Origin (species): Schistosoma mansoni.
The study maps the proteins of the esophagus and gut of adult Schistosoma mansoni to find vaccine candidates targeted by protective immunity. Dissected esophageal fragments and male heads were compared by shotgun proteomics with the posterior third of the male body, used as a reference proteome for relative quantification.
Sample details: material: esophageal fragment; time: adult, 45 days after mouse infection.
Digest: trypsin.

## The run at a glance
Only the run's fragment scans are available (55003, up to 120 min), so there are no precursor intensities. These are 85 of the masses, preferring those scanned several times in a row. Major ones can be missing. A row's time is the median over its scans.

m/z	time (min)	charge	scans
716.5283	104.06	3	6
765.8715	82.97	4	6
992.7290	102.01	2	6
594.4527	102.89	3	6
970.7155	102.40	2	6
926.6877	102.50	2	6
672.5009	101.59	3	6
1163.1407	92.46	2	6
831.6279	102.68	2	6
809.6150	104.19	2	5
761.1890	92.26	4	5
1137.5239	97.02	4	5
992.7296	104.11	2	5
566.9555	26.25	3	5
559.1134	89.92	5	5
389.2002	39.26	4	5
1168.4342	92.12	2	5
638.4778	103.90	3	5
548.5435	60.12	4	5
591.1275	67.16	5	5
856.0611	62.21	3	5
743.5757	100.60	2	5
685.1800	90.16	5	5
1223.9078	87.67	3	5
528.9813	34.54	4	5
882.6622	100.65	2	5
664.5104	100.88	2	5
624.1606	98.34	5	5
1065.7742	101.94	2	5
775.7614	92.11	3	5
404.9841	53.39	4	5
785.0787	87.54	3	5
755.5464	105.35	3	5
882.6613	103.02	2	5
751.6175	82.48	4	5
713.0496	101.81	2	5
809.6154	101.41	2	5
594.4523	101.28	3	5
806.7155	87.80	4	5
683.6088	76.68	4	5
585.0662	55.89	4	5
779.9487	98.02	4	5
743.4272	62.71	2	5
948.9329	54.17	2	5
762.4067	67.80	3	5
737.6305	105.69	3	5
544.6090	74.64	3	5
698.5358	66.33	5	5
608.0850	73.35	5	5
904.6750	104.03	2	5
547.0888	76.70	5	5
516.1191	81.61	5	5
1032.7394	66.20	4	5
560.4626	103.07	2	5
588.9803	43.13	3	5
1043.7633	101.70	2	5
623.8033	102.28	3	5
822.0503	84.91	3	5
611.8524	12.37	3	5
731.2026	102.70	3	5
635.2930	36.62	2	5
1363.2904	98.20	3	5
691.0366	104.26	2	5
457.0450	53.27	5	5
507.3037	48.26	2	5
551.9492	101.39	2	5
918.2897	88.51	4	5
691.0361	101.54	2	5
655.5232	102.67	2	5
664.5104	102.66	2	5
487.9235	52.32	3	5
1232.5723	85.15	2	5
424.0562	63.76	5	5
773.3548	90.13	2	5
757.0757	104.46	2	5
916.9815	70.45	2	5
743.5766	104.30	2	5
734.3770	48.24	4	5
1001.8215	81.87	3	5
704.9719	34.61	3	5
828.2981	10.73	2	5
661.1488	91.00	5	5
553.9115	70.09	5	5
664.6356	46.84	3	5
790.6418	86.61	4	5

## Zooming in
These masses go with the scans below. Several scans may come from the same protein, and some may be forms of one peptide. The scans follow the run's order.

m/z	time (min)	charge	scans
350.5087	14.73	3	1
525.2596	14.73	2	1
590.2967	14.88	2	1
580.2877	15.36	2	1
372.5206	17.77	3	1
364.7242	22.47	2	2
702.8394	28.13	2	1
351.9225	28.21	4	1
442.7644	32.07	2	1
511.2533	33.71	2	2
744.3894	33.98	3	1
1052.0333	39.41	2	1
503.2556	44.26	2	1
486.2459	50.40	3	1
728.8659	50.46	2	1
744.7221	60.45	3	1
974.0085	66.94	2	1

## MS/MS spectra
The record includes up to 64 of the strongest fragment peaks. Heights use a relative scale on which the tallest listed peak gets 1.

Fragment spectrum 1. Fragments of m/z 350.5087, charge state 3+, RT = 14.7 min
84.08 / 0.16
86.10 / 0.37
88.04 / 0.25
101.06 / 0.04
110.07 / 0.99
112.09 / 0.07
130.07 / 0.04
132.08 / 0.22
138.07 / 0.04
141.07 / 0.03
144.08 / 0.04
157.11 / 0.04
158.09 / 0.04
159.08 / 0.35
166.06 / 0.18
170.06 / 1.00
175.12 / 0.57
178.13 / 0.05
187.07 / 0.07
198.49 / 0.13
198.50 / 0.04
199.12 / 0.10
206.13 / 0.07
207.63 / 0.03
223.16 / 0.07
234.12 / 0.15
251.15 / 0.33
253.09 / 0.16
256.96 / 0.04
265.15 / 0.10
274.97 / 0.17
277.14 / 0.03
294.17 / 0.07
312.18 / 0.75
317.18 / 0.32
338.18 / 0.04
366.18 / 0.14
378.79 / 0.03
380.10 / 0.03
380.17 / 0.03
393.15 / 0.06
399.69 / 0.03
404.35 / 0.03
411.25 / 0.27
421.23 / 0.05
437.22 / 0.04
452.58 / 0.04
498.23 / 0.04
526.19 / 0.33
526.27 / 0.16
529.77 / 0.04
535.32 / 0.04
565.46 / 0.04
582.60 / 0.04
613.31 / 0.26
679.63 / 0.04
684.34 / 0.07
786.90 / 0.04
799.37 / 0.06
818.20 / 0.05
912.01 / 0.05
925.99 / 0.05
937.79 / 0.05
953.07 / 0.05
Match: LHDASDVHR (prob. 99%)
Source protein: Spectrin beta chain (A0A3Q0KNV9)
Fragment annotation: immonium L/I = 86.10 | immonium D = 88.04 | immonium H = 110.07 | immonium R-17 = 112.09 | int AS-18 = 141.07 | y1-18 = 157.11 | y1-17 = 158.09 | int AS = 159.08 | y1 = 175.12 | int DA = 187.07 | y3^2 = 206.13 | a2 = 223.16 | b2 = 251.15 | int HD = 253.09 | y2-18 = 294.17 | y2 = 312.18 | a3 = 338.18 | b3 = 366.18 | y3 = 411.25 | b4 = 437.22 | y4 = 526.27 | y5 = 613.31 | y6 = 684.34 | y7 = 799.37

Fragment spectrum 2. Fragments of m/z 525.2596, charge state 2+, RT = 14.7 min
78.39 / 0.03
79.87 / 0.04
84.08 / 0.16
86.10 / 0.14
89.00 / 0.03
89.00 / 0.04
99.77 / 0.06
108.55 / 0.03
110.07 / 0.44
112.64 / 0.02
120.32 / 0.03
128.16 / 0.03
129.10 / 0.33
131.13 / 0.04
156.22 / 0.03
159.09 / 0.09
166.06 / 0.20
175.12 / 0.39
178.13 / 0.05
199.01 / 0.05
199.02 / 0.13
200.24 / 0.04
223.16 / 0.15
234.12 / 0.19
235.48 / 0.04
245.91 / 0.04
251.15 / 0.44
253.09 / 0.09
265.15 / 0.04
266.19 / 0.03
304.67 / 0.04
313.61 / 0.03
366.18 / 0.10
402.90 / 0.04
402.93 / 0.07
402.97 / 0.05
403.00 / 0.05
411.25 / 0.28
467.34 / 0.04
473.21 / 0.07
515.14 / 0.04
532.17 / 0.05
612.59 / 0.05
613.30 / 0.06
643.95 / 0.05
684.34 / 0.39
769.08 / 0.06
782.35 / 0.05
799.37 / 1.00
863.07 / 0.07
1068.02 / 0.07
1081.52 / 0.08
The same neutral mass as scan 1, in a different charge state and at about the same time. Recurring here: scan 1's b2, b3, y1, y3, y5, y6 and y7.
Match: LHDASDVHR (prob. 99%)
Source protein: Spectrin beta chain (A0A3Q0KNV9)
Fragment annotation: immonium L/I = 86.10 | immonium H = 110.07 | y1 = 175.12 | a2 = 223.16 | b2 = 251.15 | int HD = 253.09 | b3 = 366.18 | y3 = 411.25 | y5 = 613.30 | y6 = 684.34 | y7-17 = 782.35 | y7 = 799.37

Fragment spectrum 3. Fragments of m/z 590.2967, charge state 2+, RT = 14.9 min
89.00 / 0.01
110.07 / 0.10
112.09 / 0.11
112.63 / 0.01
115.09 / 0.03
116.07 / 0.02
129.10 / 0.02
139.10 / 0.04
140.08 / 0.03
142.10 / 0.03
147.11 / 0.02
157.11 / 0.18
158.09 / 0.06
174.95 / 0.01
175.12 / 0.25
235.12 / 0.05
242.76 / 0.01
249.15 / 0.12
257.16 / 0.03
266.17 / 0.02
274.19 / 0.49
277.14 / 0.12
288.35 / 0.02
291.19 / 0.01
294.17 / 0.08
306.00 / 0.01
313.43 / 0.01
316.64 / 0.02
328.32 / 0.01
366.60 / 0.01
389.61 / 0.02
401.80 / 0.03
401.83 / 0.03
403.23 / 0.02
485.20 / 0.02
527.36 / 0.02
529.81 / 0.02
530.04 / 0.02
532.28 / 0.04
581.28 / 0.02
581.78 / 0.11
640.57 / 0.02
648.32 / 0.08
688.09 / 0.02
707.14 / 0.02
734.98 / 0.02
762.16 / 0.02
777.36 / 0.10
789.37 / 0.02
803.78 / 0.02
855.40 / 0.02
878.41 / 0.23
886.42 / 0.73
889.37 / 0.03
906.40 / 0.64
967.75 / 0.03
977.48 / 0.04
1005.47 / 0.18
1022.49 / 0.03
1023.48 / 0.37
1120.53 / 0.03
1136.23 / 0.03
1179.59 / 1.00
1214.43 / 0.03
Match: RHPQEEEVR (prob. 99%)
Source protein: Spectrin beta chain (A0A3Q0KNV9)
Fragment annotation: immonium H = 110.07 | immonium R-17 = 112.09 | y1-18 = 157.11 | y1-17 = 158.09 | y1 = 175.12 | int HP = 235.12 | y2-17 = 257.16 | a2 = 266.17 | y2 = 274.19 | b2-17 = 277.14 | b2 = 294.17 | y3 = 403.23 | y4 = 532.28 | precursor-17^2 = 581.78 | b5 = 648.32 | b6 = 777.36 | y6 = 789.37 | a7 = 878.41 | y7 = 886.42 | b7-17 = 889.37 | b7 = 906.40 | a8 = 977.48 | b8 = 1005.47 | y8 = 1023.48 | precursor = 1179.59

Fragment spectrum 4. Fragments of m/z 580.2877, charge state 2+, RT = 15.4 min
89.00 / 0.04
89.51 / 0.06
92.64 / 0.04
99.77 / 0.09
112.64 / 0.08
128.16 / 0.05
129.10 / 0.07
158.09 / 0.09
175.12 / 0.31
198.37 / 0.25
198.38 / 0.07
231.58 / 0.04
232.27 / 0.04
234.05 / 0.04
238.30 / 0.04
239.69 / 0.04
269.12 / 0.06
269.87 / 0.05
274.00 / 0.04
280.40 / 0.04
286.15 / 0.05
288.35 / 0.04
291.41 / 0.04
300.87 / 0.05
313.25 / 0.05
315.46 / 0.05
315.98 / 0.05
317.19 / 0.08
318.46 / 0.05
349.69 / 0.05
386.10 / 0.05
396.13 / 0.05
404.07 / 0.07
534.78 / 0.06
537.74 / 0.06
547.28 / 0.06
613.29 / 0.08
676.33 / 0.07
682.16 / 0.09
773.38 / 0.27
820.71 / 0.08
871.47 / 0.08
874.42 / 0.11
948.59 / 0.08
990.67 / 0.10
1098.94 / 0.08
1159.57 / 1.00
Match: ERTPETEAAR (prob. 99%)
Source protein: Spectrin beta chain (A0A3Q0KNV9)
Fragment annotation: y1-17 = 158.09 | y1 = 175.12 | b2-17 = 269.12 | b2 = 286.15 | y3 = 317.19 | y5 = 547.28 | b5 = 613.29 | y6 = 676.33 | y7 = 773.38 | y8 = 874.42 | precursor = 1159.57

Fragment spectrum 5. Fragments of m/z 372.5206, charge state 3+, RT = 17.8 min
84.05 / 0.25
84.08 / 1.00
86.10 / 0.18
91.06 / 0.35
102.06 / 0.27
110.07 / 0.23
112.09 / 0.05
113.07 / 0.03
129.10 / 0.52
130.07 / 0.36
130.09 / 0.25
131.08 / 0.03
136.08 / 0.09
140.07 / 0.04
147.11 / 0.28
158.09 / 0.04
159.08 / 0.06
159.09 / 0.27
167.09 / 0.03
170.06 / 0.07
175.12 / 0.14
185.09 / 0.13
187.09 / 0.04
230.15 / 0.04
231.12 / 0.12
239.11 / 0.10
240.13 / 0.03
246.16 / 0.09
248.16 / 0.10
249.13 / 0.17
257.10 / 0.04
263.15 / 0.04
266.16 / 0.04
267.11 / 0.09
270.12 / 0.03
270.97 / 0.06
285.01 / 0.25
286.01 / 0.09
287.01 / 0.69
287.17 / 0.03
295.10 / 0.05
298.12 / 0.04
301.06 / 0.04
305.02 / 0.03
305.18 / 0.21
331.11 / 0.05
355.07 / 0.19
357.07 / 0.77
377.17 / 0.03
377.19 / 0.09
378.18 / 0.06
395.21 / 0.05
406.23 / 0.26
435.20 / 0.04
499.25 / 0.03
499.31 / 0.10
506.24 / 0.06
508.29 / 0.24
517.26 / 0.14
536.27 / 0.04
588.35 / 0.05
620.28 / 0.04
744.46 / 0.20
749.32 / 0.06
Match: KHEWETGTK (prob. 99%)
Source protein: Spectrin beta chain (A0A3Q0KNV9)
Fragment annotation: immonium E-18 = 84.05 | immonium K-17 = 84.08 | immonium E = 102.06 | immonium H = 110.07 | y1-18 = 129.10 | y1-17 = 130.09 | y1 = 147.11 | immonium W = 159.09 | y2-18 = 230.15 | y2 = 248.16 | b2-17 = 249.13 | b2 = 266.16 | y3-18 = 287.17 | y3 = 305.18 | b3-18 = 377.19 | b3-17 = 378.18 | b3 = 395.21 | y4 = 406.23 | y5-18 = 517.26

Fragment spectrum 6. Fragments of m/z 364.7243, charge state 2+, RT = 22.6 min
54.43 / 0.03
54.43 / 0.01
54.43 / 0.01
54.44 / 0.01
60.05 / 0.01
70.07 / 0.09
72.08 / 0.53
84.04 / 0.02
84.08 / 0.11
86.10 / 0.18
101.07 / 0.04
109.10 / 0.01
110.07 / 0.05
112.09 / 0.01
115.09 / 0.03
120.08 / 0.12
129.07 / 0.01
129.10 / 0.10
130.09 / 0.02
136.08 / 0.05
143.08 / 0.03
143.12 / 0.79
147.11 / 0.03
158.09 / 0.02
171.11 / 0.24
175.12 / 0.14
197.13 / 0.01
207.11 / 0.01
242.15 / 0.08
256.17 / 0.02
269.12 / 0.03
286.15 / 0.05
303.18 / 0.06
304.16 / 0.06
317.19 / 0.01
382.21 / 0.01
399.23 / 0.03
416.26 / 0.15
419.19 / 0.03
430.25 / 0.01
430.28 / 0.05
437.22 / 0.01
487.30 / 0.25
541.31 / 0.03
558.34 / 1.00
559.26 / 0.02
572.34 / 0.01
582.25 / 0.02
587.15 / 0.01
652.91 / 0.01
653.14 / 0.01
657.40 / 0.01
Match: AVAALQR (prob. 99%)
Source protein: Spectrin beta chain (A0A3Q0KNV9)
Fragment annotation: immonium V = 72.08 | immonium Q-17 = 84.04 | immonium L/I = 86.10 | immonium Q = 101.07 | immonium R-17 = 112.09 | int AA-28 = 115.09 | int AA = 143.08 | a2 = 143.12 | y1-17 = 158.09 | b2 = 171.11 | y1 = 175.12 | b3 = 242.15 | int AAL = 256.17 | y2-17 = 286.15 | y2 = 303.18 | y3-17 = 399.23 | y3 = 416.26 | y4 = 487.30 | y5-17 = 541.31 | y5 = 558.34 | y6 = 657.40

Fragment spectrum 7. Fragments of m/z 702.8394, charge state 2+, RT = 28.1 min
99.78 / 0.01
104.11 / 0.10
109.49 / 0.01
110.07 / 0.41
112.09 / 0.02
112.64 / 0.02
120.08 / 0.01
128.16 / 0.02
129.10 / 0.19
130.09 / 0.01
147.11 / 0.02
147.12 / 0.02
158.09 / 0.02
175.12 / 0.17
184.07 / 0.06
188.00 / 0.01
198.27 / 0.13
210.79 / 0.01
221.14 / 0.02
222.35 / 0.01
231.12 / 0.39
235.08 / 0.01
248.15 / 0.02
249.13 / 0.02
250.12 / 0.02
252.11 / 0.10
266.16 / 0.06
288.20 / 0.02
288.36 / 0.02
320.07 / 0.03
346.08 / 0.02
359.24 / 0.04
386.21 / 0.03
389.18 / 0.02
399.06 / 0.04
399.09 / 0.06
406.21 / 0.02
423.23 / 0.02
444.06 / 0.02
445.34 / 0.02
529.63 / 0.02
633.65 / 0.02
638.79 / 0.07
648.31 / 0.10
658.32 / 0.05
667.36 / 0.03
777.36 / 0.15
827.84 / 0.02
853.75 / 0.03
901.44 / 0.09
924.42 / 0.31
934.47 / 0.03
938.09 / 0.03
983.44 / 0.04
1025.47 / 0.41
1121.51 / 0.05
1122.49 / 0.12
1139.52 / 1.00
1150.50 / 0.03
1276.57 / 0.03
Match: KHNTFEC[+57.0215]ELAR (prob. 99%)
Source protein: Spectrin beta chain (A0A3Q0KNV9)
Fragment annotation: immonium H = 110.07 | immonium R-17 = 112.09 | immonium F = 120.08 | y1-17 = 158.09 | y1 = 175.12 | b2-18 = 248.15 | b2-17 = 249.13 | int HN = 252.11 | b2 = 266.16 | y3 = 359.24 | y6^2 = 389.18 | y10^2 = 638.79 | y5 = 648.31 | y6 = 777.36 | y7 = 924.42 | y8 = 1025.47 | y9-18 = 1121.51 | y9-17 = 1122.49 | y9 = 1139.52 | y10 = 1276.57

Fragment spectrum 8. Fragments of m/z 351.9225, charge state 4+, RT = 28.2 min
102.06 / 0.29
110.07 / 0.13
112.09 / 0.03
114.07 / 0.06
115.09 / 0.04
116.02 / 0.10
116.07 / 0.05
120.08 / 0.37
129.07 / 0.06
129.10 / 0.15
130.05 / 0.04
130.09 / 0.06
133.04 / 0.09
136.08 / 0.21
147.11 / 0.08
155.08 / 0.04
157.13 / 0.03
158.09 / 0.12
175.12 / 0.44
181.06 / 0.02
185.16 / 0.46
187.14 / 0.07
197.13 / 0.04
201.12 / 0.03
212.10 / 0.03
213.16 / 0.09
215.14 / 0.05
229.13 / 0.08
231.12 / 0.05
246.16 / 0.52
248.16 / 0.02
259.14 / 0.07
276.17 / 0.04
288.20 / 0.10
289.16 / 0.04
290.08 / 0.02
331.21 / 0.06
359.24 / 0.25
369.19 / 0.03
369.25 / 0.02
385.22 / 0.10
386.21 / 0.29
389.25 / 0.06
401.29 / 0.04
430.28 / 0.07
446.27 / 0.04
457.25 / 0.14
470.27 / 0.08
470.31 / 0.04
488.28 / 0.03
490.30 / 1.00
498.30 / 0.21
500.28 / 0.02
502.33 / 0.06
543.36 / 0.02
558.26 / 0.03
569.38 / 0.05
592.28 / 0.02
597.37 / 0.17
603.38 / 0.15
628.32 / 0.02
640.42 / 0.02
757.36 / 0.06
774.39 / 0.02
Match: KHNTFEC[+57.0215]ELAR (prob. 99%)
Source protein: Spectrin beta chain (A0A3Q0KNV9)
Fragment annotation: immonium E = 102.06 | immonium H = 110.07 | immonium R-17 = 112.09 | immonium F = 120.08 | immonium C(cam) = 133.04 | y1-17 = 158.09 | y1 = 175.12 | y2-17 = 229.13 | y2 = 246.16 | y3 = 359.24 | y4-18 = 470.27 | y4 = 488.28 | b5 = 628.32 | b6 = 757.36
Probable co-eluting peptide: LRDLVAPNR/3 at m/z 351.88, with y2 = 289.16 | b3 = 385.22 | y3 = 386.21 | y4 = 457.25 | b4 = 498.30 | b5 = 597.37

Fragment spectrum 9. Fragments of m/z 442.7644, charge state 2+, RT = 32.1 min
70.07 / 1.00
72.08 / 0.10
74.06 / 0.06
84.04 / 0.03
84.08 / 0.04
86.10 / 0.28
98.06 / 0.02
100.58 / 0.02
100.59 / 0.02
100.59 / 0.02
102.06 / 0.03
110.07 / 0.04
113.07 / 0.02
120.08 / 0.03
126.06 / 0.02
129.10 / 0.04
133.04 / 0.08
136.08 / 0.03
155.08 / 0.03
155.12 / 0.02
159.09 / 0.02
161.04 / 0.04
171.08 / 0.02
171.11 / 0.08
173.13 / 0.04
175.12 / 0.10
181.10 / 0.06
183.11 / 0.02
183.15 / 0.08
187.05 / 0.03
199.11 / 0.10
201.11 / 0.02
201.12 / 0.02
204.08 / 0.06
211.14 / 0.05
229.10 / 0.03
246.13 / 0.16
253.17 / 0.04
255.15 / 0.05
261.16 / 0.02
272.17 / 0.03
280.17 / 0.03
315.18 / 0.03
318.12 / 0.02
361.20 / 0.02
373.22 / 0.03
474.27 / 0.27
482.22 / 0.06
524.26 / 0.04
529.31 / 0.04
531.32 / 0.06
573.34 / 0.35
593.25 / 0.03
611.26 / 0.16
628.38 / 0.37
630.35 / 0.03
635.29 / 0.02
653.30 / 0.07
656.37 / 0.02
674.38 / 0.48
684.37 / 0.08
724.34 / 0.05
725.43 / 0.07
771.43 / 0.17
Match: LPTVTTPR (prob. 99%)
Source protein: Spectrin beta chain (A0A3Q0KNV9)
Fragment annotation: immonium P = 70.07 | immonium V = 72.08 | immonium T = 74.06 | immonium L/I = 86.10 | int PT-28 = 171.11 | int TV-28 = 173.13 | y1 = 175.12 | int PT-18 = 181.10 | int TV-18 = 183.11 | a2 = 183.15 | int PT = 199.11 | int TV = 201.12 | b2 = 211.14 | y2-17 = 255.15 | y2 = 272.17 | y3 = 373.22 | y4 = 474.27 | y5 = 573.34 | y6-18 = 656.37 | y6 = 674.38 | y7 = 771.43

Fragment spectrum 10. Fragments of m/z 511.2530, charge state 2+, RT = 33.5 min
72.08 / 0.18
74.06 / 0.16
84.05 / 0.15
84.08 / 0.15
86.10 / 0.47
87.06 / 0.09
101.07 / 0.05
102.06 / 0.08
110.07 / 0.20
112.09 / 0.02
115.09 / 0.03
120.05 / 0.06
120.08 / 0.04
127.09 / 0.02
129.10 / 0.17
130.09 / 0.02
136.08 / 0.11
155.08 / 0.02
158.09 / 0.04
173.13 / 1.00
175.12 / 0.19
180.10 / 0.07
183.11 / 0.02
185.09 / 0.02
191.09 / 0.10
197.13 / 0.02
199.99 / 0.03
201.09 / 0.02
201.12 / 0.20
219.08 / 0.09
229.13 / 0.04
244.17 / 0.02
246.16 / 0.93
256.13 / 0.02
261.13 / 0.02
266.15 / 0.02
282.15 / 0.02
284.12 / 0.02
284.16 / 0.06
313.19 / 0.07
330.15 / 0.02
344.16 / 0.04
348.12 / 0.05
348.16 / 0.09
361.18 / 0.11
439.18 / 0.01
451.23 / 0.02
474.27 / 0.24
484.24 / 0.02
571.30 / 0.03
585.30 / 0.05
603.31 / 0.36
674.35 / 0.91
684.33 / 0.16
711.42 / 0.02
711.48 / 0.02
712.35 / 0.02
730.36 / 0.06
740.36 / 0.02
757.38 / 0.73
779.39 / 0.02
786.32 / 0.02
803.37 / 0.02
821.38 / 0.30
Match: SLM[+15.9949]AEIDAR (prob. 99%)
Source protein: Spectrin beta chain (A0A3Q0KNV9)
Fragment annotation: immonium E-18 = 84.05 | immonium L/I = 86.10 | immonium E = 102.06 | immonium R-17 = 112.09 | y1-17 = 158.09 | a2 = 173.13 | y1 = 175.12 | b2-18 = 183.11 | int M[+15.9949]A-28 = 191.09 | int AE = 201.09 | b2 = 201.12 | int M[+15.9949]A = 219.08 | y2-17 = 229.13 | y2 = 246.16 | int LM[+15.9949] = 261.13 | b3-64 = 284.16 | b3-18 = 330.15 | y3-17 = 344.16 | int M[+15.9949]AE = 348.12 | b3 = 348.16 | y3 = 361.18 | y4 = 474.27 | b5-64 = 484.24 | y5-18 = 585.30 | y5 = 603.31 | y6 = 674.35 | b7-64 = 712.35 | y7-64 = 757.38 | y7-18 = 803.37 | y7 = 821.38

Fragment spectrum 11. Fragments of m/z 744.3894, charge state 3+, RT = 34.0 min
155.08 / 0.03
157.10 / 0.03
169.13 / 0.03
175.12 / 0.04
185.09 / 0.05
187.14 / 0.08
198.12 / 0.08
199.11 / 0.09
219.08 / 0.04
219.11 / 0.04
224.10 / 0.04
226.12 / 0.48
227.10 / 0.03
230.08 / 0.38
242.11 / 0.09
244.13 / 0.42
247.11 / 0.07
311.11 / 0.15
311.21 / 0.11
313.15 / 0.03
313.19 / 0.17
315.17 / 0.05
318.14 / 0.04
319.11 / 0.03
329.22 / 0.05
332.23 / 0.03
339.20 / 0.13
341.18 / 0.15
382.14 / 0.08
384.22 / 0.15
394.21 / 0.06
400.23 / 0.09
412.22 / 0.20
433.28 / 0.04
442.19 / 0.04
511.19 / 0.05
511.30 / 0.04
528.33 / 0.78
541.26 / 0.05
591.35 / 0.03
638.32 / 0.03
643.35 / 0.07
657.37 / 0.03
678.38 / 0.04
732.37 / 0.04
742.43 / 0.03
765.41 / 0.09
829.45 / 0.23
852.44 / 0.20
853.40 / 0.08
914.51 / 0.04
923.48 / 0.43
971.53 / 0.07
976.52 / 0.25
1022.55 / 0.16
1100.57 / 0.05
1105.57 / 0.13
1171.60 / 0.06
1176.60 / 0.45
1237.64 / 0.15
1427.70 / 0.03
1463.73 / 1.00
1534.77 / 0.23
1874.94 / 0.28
Match: AATLPSGVAPESQVASSSSATGKK (prob. 99%)
Source protein: Spectrin beta chain (A0A3Q0KNV9)
Fragment annotation: int GV = 157.10 | int PS = 185.09 | int PE-28 = 199.11 | int PSG-18 = 224.10 | b3-18 = 226.12 | int PE = 227.10 | int PSG = 242.11 | b3 = 244.13 | int SQV = 315.17 | y3 = 332.23 | b4-18 = 339.20 | int PSGV = 341.18 | int PSGVA = 412.22 | y4 = 433.28 | int PESQ = 442.19 | int PESQV = 541.26 | y6 = 591.35 | y7 = 678.38 | y15^2 = 732.37 | y8 = 765.41 | y9 = 852.44 | y10 = 923.48 | y11 = 1022.55 | y13 = 1237.64 | y15 = 1463.73 | y16 = 1534.77 | y20 = 1874.94

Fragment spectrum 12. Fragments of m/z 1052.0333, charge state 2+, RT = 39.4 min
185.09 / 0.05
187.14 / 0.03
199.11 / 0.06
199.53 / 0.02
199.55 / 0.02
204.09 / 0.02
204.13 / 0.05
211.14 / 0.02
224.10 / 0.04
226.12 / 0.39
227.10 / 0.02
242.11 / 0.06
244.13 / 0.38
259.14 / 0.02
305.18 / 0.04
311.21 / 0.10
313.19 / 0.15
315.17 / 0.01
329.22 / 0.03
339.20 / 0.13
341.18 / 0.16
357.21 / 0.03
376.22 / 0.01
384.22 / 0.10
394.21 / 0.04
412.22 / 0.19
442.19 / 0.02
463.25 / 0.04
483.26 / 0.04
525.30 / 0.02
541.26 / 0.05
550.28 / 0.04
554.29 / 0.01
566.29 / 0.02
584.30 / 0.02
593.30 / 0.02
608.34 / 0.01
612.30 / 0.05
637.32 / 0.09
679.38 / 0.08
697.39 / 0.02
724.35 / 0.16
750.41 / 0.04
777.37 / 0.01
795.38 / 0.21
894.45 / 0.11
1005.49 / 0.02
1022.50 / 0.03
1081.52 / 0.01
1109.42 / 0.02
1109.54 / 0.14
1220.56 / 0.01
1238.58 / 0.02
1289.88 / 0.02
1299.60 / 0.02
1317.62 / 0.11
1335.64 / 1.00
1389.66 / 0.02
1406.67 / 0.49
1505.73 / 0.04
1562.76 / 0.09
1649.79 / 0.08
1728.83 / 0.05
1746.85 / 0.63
Compared with scan 11, this peptide measures about 128.09 Da lighter. Shared peaks include that scan's b3. Shifted by that mass: scan 11's y3 to 204.13 (y2 here), y4 to 305.18 (y3 here), y6 to 463.25 (y5 here), y7 to 550.28 (y6 here), y8 to 637.32 (y7 here).
Match: AATLPSGVAPESQVASSSSATGK (prob. 99%)
Source protein: Spectrin beta chain (A0A3Q0KNV9)
Fragment annotation: int PS = 185.09 | int PE-28 = 199.11 | y2 = 204.13 | int LP = 211.14 | int PSG-18 = 224.10 | b3-18 = 226.12 | int PE = 227.10 | int PSG = 242.11 | b3 = 244.13 | y3 = 305.18 | int SQV = 315.17 | a4 = 329.22 | b4-18 = 339.20 | int PSGV = 341.18 | b4 = 357.21 | y4 = 376.22 | int PSGVA = 412.22 | int PESQ = 442.19 | y5 = 463.25 | int PESQV = 541.26 | y6 = 550.28 | int PESQVA = 612.30 | y7 = 637.32 | b8-18 = 679.38 | b8 = 697.39 | y8 = 724.35 | b9-18 = 750.41 | y9-18 = 777.37 | y9 = 795.38 | y10 = 894.45 | y11-17 = 1005.49 | y11 = 1022.50 | y12 = 1109.54 | y13-18 = 1220.56 | y13 = 1238.58 | y14-18 = 1317.62 | y14 = 1335.64 | y15-17 = 1389.66 | y15 = 1406.67 | y16 = 1505.73 | y17 = 1562.76 | y18 = 1649.79 | y19-18 = 1728.83 | y19 = 1746.85

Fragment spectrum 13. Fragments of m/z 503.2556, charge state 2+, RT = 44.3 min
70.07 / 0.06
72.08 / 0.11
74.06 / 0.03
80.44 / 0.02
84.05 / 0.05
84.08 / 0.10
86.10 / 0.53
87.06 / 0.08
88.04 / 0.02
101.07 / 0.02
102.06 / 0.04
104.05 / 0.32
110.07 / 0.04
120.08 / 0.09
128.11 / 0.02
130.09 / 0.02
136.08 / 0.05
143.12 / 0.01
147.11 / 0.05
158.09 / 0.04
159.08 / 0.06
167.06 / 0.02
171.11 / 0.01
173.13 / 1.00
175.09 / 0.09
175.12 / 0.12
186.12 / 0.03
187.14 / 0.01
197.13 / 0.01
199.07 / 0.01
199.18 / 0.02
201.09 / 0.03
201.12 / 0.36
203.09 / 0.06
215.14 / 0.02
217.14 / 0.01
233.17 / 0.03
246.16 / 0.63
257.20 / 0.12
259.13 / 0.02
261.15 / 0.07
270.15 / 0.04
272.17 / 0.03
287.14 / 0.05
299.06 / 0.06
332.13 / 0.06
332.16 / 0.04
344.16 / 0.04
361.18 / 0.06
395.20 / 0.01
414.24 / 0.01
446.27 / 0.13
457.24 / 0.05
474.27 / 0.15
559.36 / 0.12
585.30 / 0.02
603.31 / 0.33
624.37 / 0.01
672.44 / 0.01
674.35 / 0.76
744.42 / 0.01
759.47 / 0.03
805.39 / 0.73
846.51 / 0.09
Compared with scan 10, this peptide measures about 15.99 Da lighter. The peaks in common include that scan's b2, y1, y2, y3, y4, y5 and y6. Shifted by that mass: scan 10's b3 to 332.16, y7 to 805.39.
Match: SLMAEIDAR (prob. 99%)
Source protein: Spectrin beta chain (A0A3Q0KNV9)
Fragment annotation: immonium E-18 = 84.05 | immonium L/I = 86.10 | immonium D = 88.04 | immonium E = 102.06 | immonium M = 104.05 | y1-17 = 158.09 | a2 = 173.13 | int MA-28 = 175.09 | y1 = 175.12 | int AE = 201.09 | b2 = 201.12 | int MA = 203.09 | y2 = 246.16 | int MAE = 332.13 | b3 = 332.16 | y3-17 = 344.16 | y3 = 361.18 | y4-17 = 457.24 | y4 = 474.27 | y5-18 = 585.30 | y5 = 603.31 | y6 = 674.35 | y7 = 805.39

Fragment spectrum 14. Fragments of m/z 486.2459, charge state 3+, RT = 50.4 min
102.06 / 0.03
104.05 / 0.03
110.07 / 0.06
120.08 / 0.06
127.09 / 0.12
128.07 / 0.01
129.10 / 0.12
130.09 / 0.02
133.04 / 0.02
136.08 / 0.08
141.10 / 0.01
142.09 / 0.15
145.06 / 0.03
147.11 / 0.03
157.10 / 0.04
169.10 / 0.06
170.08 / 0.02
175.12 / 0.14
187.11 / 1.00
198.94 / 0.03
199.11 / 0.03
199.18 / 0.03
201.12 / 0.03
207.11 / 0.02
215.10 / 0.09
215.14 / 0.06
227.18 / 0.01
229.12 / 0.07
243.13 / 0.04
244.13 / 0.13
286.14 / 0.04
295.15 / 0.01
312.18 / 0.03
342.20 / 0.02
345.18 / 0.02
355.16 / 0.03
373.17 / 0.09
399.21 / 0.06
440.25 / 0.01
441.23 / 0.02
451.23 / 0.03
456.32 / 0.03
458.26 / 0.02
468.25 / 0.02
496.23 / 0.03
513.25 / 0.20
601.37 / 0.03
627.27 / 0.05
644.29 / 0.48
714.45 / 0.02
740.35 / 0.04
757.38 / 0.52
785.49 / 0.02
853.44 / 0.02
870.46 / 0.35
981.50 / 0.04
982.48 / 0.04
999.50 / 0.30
Match: DVSGVELLMNSHR (prob. 99%)
Source protein: Spectrin beta chain (A0A3Q0KNV9)
Fragment annotation: immonium E = 102.06 | immonium M = 104.05 | immonium H = 110.07 | int GV-28 = 129.10 | int SG = 145.06 | int GV = 157.10 | y1 = 175.12 | a2 = 187.11 | int LL-28 = 199.18 | int VE-28 = 201.12 | b2 = 215.10 | int EL-28 = 215.14 | int LL = 227.18 | int VE = 229.12 | int EL = 243.13 | int VSG = 244.13 | int GVE = 286.14 | y2-17 = 295.15 | y2 = 312.18 | int VEL = 342.20 | int SGVE = 373.17 | y3 = 399.21 | y4-17 = 496.23 | y4 = 513.25 | y5-17 = 627.27 | y5 = 644.29 | y6-17 = 740.35 | y6 = 757.38 | y7-17 = 853.44 | y7 = 870.46 | y8-18 = 981.50 | y8-17 = 982.48 | y8 = 999.50

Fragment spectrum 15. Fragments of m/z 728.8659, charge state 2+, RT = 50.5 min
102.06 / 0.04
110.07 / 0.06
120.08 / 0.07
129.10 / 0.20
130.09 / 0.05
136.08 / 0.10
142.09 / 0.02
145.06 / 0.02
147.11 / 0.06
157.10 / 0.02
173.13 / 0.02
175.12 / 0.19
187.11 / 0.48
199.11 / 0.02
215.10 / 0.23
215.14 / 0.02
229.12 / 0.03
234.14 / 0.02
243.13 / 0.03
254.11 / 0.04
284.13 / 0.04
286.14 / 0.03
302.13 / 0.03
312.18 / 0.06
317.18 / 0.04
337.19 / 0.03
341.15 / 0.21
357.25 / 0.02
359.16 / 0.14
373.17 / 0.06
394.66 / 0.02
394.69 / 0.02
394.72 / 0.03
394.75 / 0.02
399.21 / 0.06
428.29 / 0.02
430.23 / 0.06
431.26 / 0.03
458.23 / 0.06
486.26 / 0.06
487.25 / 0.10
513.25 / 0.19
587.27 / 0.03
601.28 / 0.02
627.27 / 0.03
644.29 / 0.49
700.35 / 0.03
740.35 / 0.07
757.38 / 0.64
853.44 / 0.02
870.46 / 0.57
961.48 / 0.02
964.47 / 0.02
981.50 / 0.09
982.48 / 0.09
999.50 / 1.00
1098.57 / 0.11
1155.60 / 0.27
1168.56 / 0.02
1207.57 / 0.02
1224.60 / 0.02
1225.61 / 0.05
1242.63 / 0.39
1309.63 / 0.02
Same neutral mass as scan 14, in a different charge state and at about the same time. Recurring here: scan 14's y1, y2, y3, y4, y5, y6, y7 and y8.
Match: DVSGVELLMNSHR (prob. 99%)
Source protein: Spectrin beta chain (A0A3Q0KNV9)
Fragment annotation: immonium E = 102.06 | immonium H = 110.07 | int GV-28 = 129.10 | int SG = 145.06 | int GV = 157.10 | y1 = 175.12 | a2 = 187.11 | b2 = 215.10 | int EL-28 = 215.14 | int VE = 229.12 | int EL = 243.13 | b3-18 = 284.13 | int GVE = 286.14 | b3 = 302.13 | y2 = 312.18 | b4-18 = 341.15 | b4 = 359.16 | int SGVE = 373.17 | y3 = 399.21 | a5 = 430.23 | b5 = 458.23 | y4 = 513.25 | b6 = 587.27 | y5-17 = 627.27 | y5 = 644.29 | b7 = 700.35 | y6-17 = 740.35 | y6 = 757.38 | y7-17 = 853.44 | y7 = 870.46 | y8-17 = 982.48 | y8 = 999.50 | y9 = 1098.57 | y10 = 1155.60 | y11-17 = 1225.61 | y11 = 1242.63

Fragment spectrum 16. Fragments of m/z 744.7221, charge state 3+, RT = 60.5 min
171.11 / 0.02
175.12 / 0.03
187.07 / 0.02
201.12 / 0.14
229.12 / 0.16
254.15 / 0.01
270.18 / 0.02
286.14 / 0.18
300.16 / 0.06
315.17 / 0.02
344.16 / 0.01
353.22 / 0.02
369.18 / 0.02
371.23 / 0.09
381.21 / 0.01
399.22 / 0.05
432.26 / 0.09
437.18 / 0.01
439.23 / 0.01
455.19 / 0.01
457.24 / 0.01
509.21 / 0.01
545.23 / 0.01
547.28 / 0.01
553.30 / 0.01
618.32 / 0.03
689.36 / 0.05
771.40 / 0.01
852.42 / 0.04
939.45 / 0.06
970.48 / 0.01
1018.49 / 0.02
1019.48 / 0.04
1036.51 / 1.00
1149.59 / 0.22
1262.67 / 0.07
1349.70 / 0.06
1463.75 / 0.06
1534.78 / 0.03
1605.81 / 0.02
Match: VEGIVEAANSLLPSYAADKER (prob. 99%)
Source protein: Spectrin beta chain (A0A3Q0KNV9)
Fragment annotation: int GI = 171.11 | y1 = 175.12 | int EG = 187.07 | a2 = 201.12 | b2 = 229.12 | int GIV = 270.18 | b3 = 286.14 | int EGI = 300.16 | int NSL = 315.17 | int AANS = 344.16 | a4 = 371.23 | b4-18 = 381.21 | b4 = 399.22 | y3 = 432.26 | y4 = 547.28 | y5 = 618.32 | y6 = 689.36 | y7 = 852.42 | y8 = 939.45 | b10 = 970.48 | y9-18 = 1018.49 | y9-17 = 1019.48 | y9 = 1036.51 | y10 = 1149.59 | y11 = 1262.67 | y12 = 1349.70 | y13 = 1463.75 | y14 = 1534.78 | y15 = 1605.81

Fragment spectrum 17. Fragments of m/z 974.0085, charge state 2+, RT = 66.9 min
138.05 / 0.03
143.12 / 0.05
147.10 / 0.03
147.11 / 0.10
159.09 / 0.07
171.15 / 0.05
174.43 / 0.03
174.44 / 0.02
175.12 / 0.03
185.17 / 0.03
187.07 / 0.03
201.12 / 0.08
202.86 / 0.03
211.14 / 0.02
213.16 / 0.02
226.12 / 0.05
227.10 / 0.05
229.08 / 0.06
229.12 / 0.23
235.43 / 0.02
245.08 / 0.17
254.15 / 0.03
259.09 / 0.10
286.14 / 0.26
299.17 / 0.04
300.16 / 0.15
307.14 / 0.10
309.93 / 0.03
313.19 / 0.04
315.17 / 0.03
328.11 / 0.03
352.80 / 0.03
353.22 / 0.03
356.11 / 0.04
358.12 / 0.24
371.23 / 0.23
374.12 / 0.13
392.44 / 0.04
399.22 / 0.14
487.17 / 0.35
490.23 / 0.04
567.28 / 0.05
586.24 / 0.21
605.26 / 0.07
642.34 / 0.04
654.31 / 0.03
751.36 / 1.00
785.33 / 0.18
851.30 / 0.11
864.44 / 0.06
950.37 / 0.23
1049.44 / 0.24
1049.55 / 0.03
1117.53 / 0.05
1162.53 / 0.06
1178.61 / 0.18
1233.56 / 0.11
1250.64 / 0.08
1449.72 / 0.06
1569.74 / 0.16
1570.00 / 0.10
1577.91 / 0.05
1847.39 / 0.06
Compared with scan 16, the neutral mass is about 285.14 Da lighter. Recurring here: that scan's b2, b3 and b4. Moved by the same mass: scan 16's y3 to 147.11 (y1 here), y7 to 567.28 (y5 here), y8 to 654.31 (y6 here), y9 to 751.36 (y7 here), y10 to 864.44 (y8 here).
Match: VEGIVEAANSLLPSYAADK (prob. 99%)
Source protein: Spectrin beta chain (A0A3Q0KNV9)
Fragment annotation: y1 = 147.11 | a2 = 201.12 | b2 = 229.12 | b3 = 286.14 | int EGI = 300.16 | y3-18 = 315.17 | a4 = 371.23 | b4 = 399.22 | int PSYAA = 490.23 | y5 = 567.28 | int PSYAAD = 605.26 | y6 = 654.31 | y7 = 751.36 | y8 = 864.44 | y11 = 1178.61 | y14 = 1449.72

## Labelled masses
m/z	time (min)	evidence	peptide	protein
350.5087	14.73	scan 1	LHDASDVHR	Spectrin beta chain (A0A3Q0KNV9)
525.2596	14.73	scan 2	LHDASDVHR	Spectrin beta chain (A0A3Q0KNV9)
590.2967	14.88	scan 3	RHPQEEEVR	Spectrin beta chain (A0A3Q0KNV9)
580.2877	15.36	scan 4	ERTPETEAAR	Spectrin beta chain (A0A3Q0KNV9)
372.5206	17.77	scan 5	KHEWETGTK	Spectrin beta chain (A0A3Q0KNV9)
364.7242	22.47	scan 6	AVAALQR	Spectrin beta chain (A0A3Q0KNV9)
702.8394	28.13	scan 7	KHNTFEC[+57.0215]ELAR	Spectrin beta chain (A0A3Q0KNV9)
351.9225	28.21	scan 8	KHNTFEC[+57.0215]ELAR	Spectrin beta chain (A0A3Q0KNV9)
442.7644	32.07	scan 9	LPTVTTPR	Spectrin beta chain (A0A3Q0KNV9)
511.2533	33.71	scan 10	SLM[+15.9949]AEIDAR	Spectrin beta chain (A0A3Q0KNV9)
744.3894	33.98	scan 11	AATLPSGVAPESQVASSSSATGKK	Spectrin beta chain (A0A3Q0KNV9)
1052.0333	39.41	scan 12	AATLPSGVAPESQVASSSSATGK	Spectrin beta chain (A0A3Q0KNV9)
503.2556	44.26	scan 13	SLMAEIDAR	Spectrin beta chain (A0A3Q0KNV9)
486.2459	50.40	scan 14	DVSGVELLMNSHR	Spectrin beta chain (A0A3Q0KNV9)
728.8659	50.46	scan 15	DVSGVELLMNSHR	Spectrin beta chain (A0A3Q0KNV9)
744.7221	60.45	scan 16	VEGIVEAANSLLPSYAADKER	Spectrin beta chain (A0A3Q0KNV9)
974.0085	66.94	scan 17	VEGIVEAANSLLPSYAADK	Spectrin beta chain (A0A3Q0KNV9)

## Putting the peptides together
- Scans 1, 2, 3, 4, 5, 6, 7, 8, 9, 10, 11, 12, 13, 14, 15, 16 and 17: 13 peptides of Spectrin beta chain (A0A3Q0KNV9). These scans cover residues 1848-1865, 1870-1890, 1917-1925, 1952-1973, 1991-1999, 2098-2107, 2157-2164, 2187-2195 and 2308-2331 of its 2340 residues.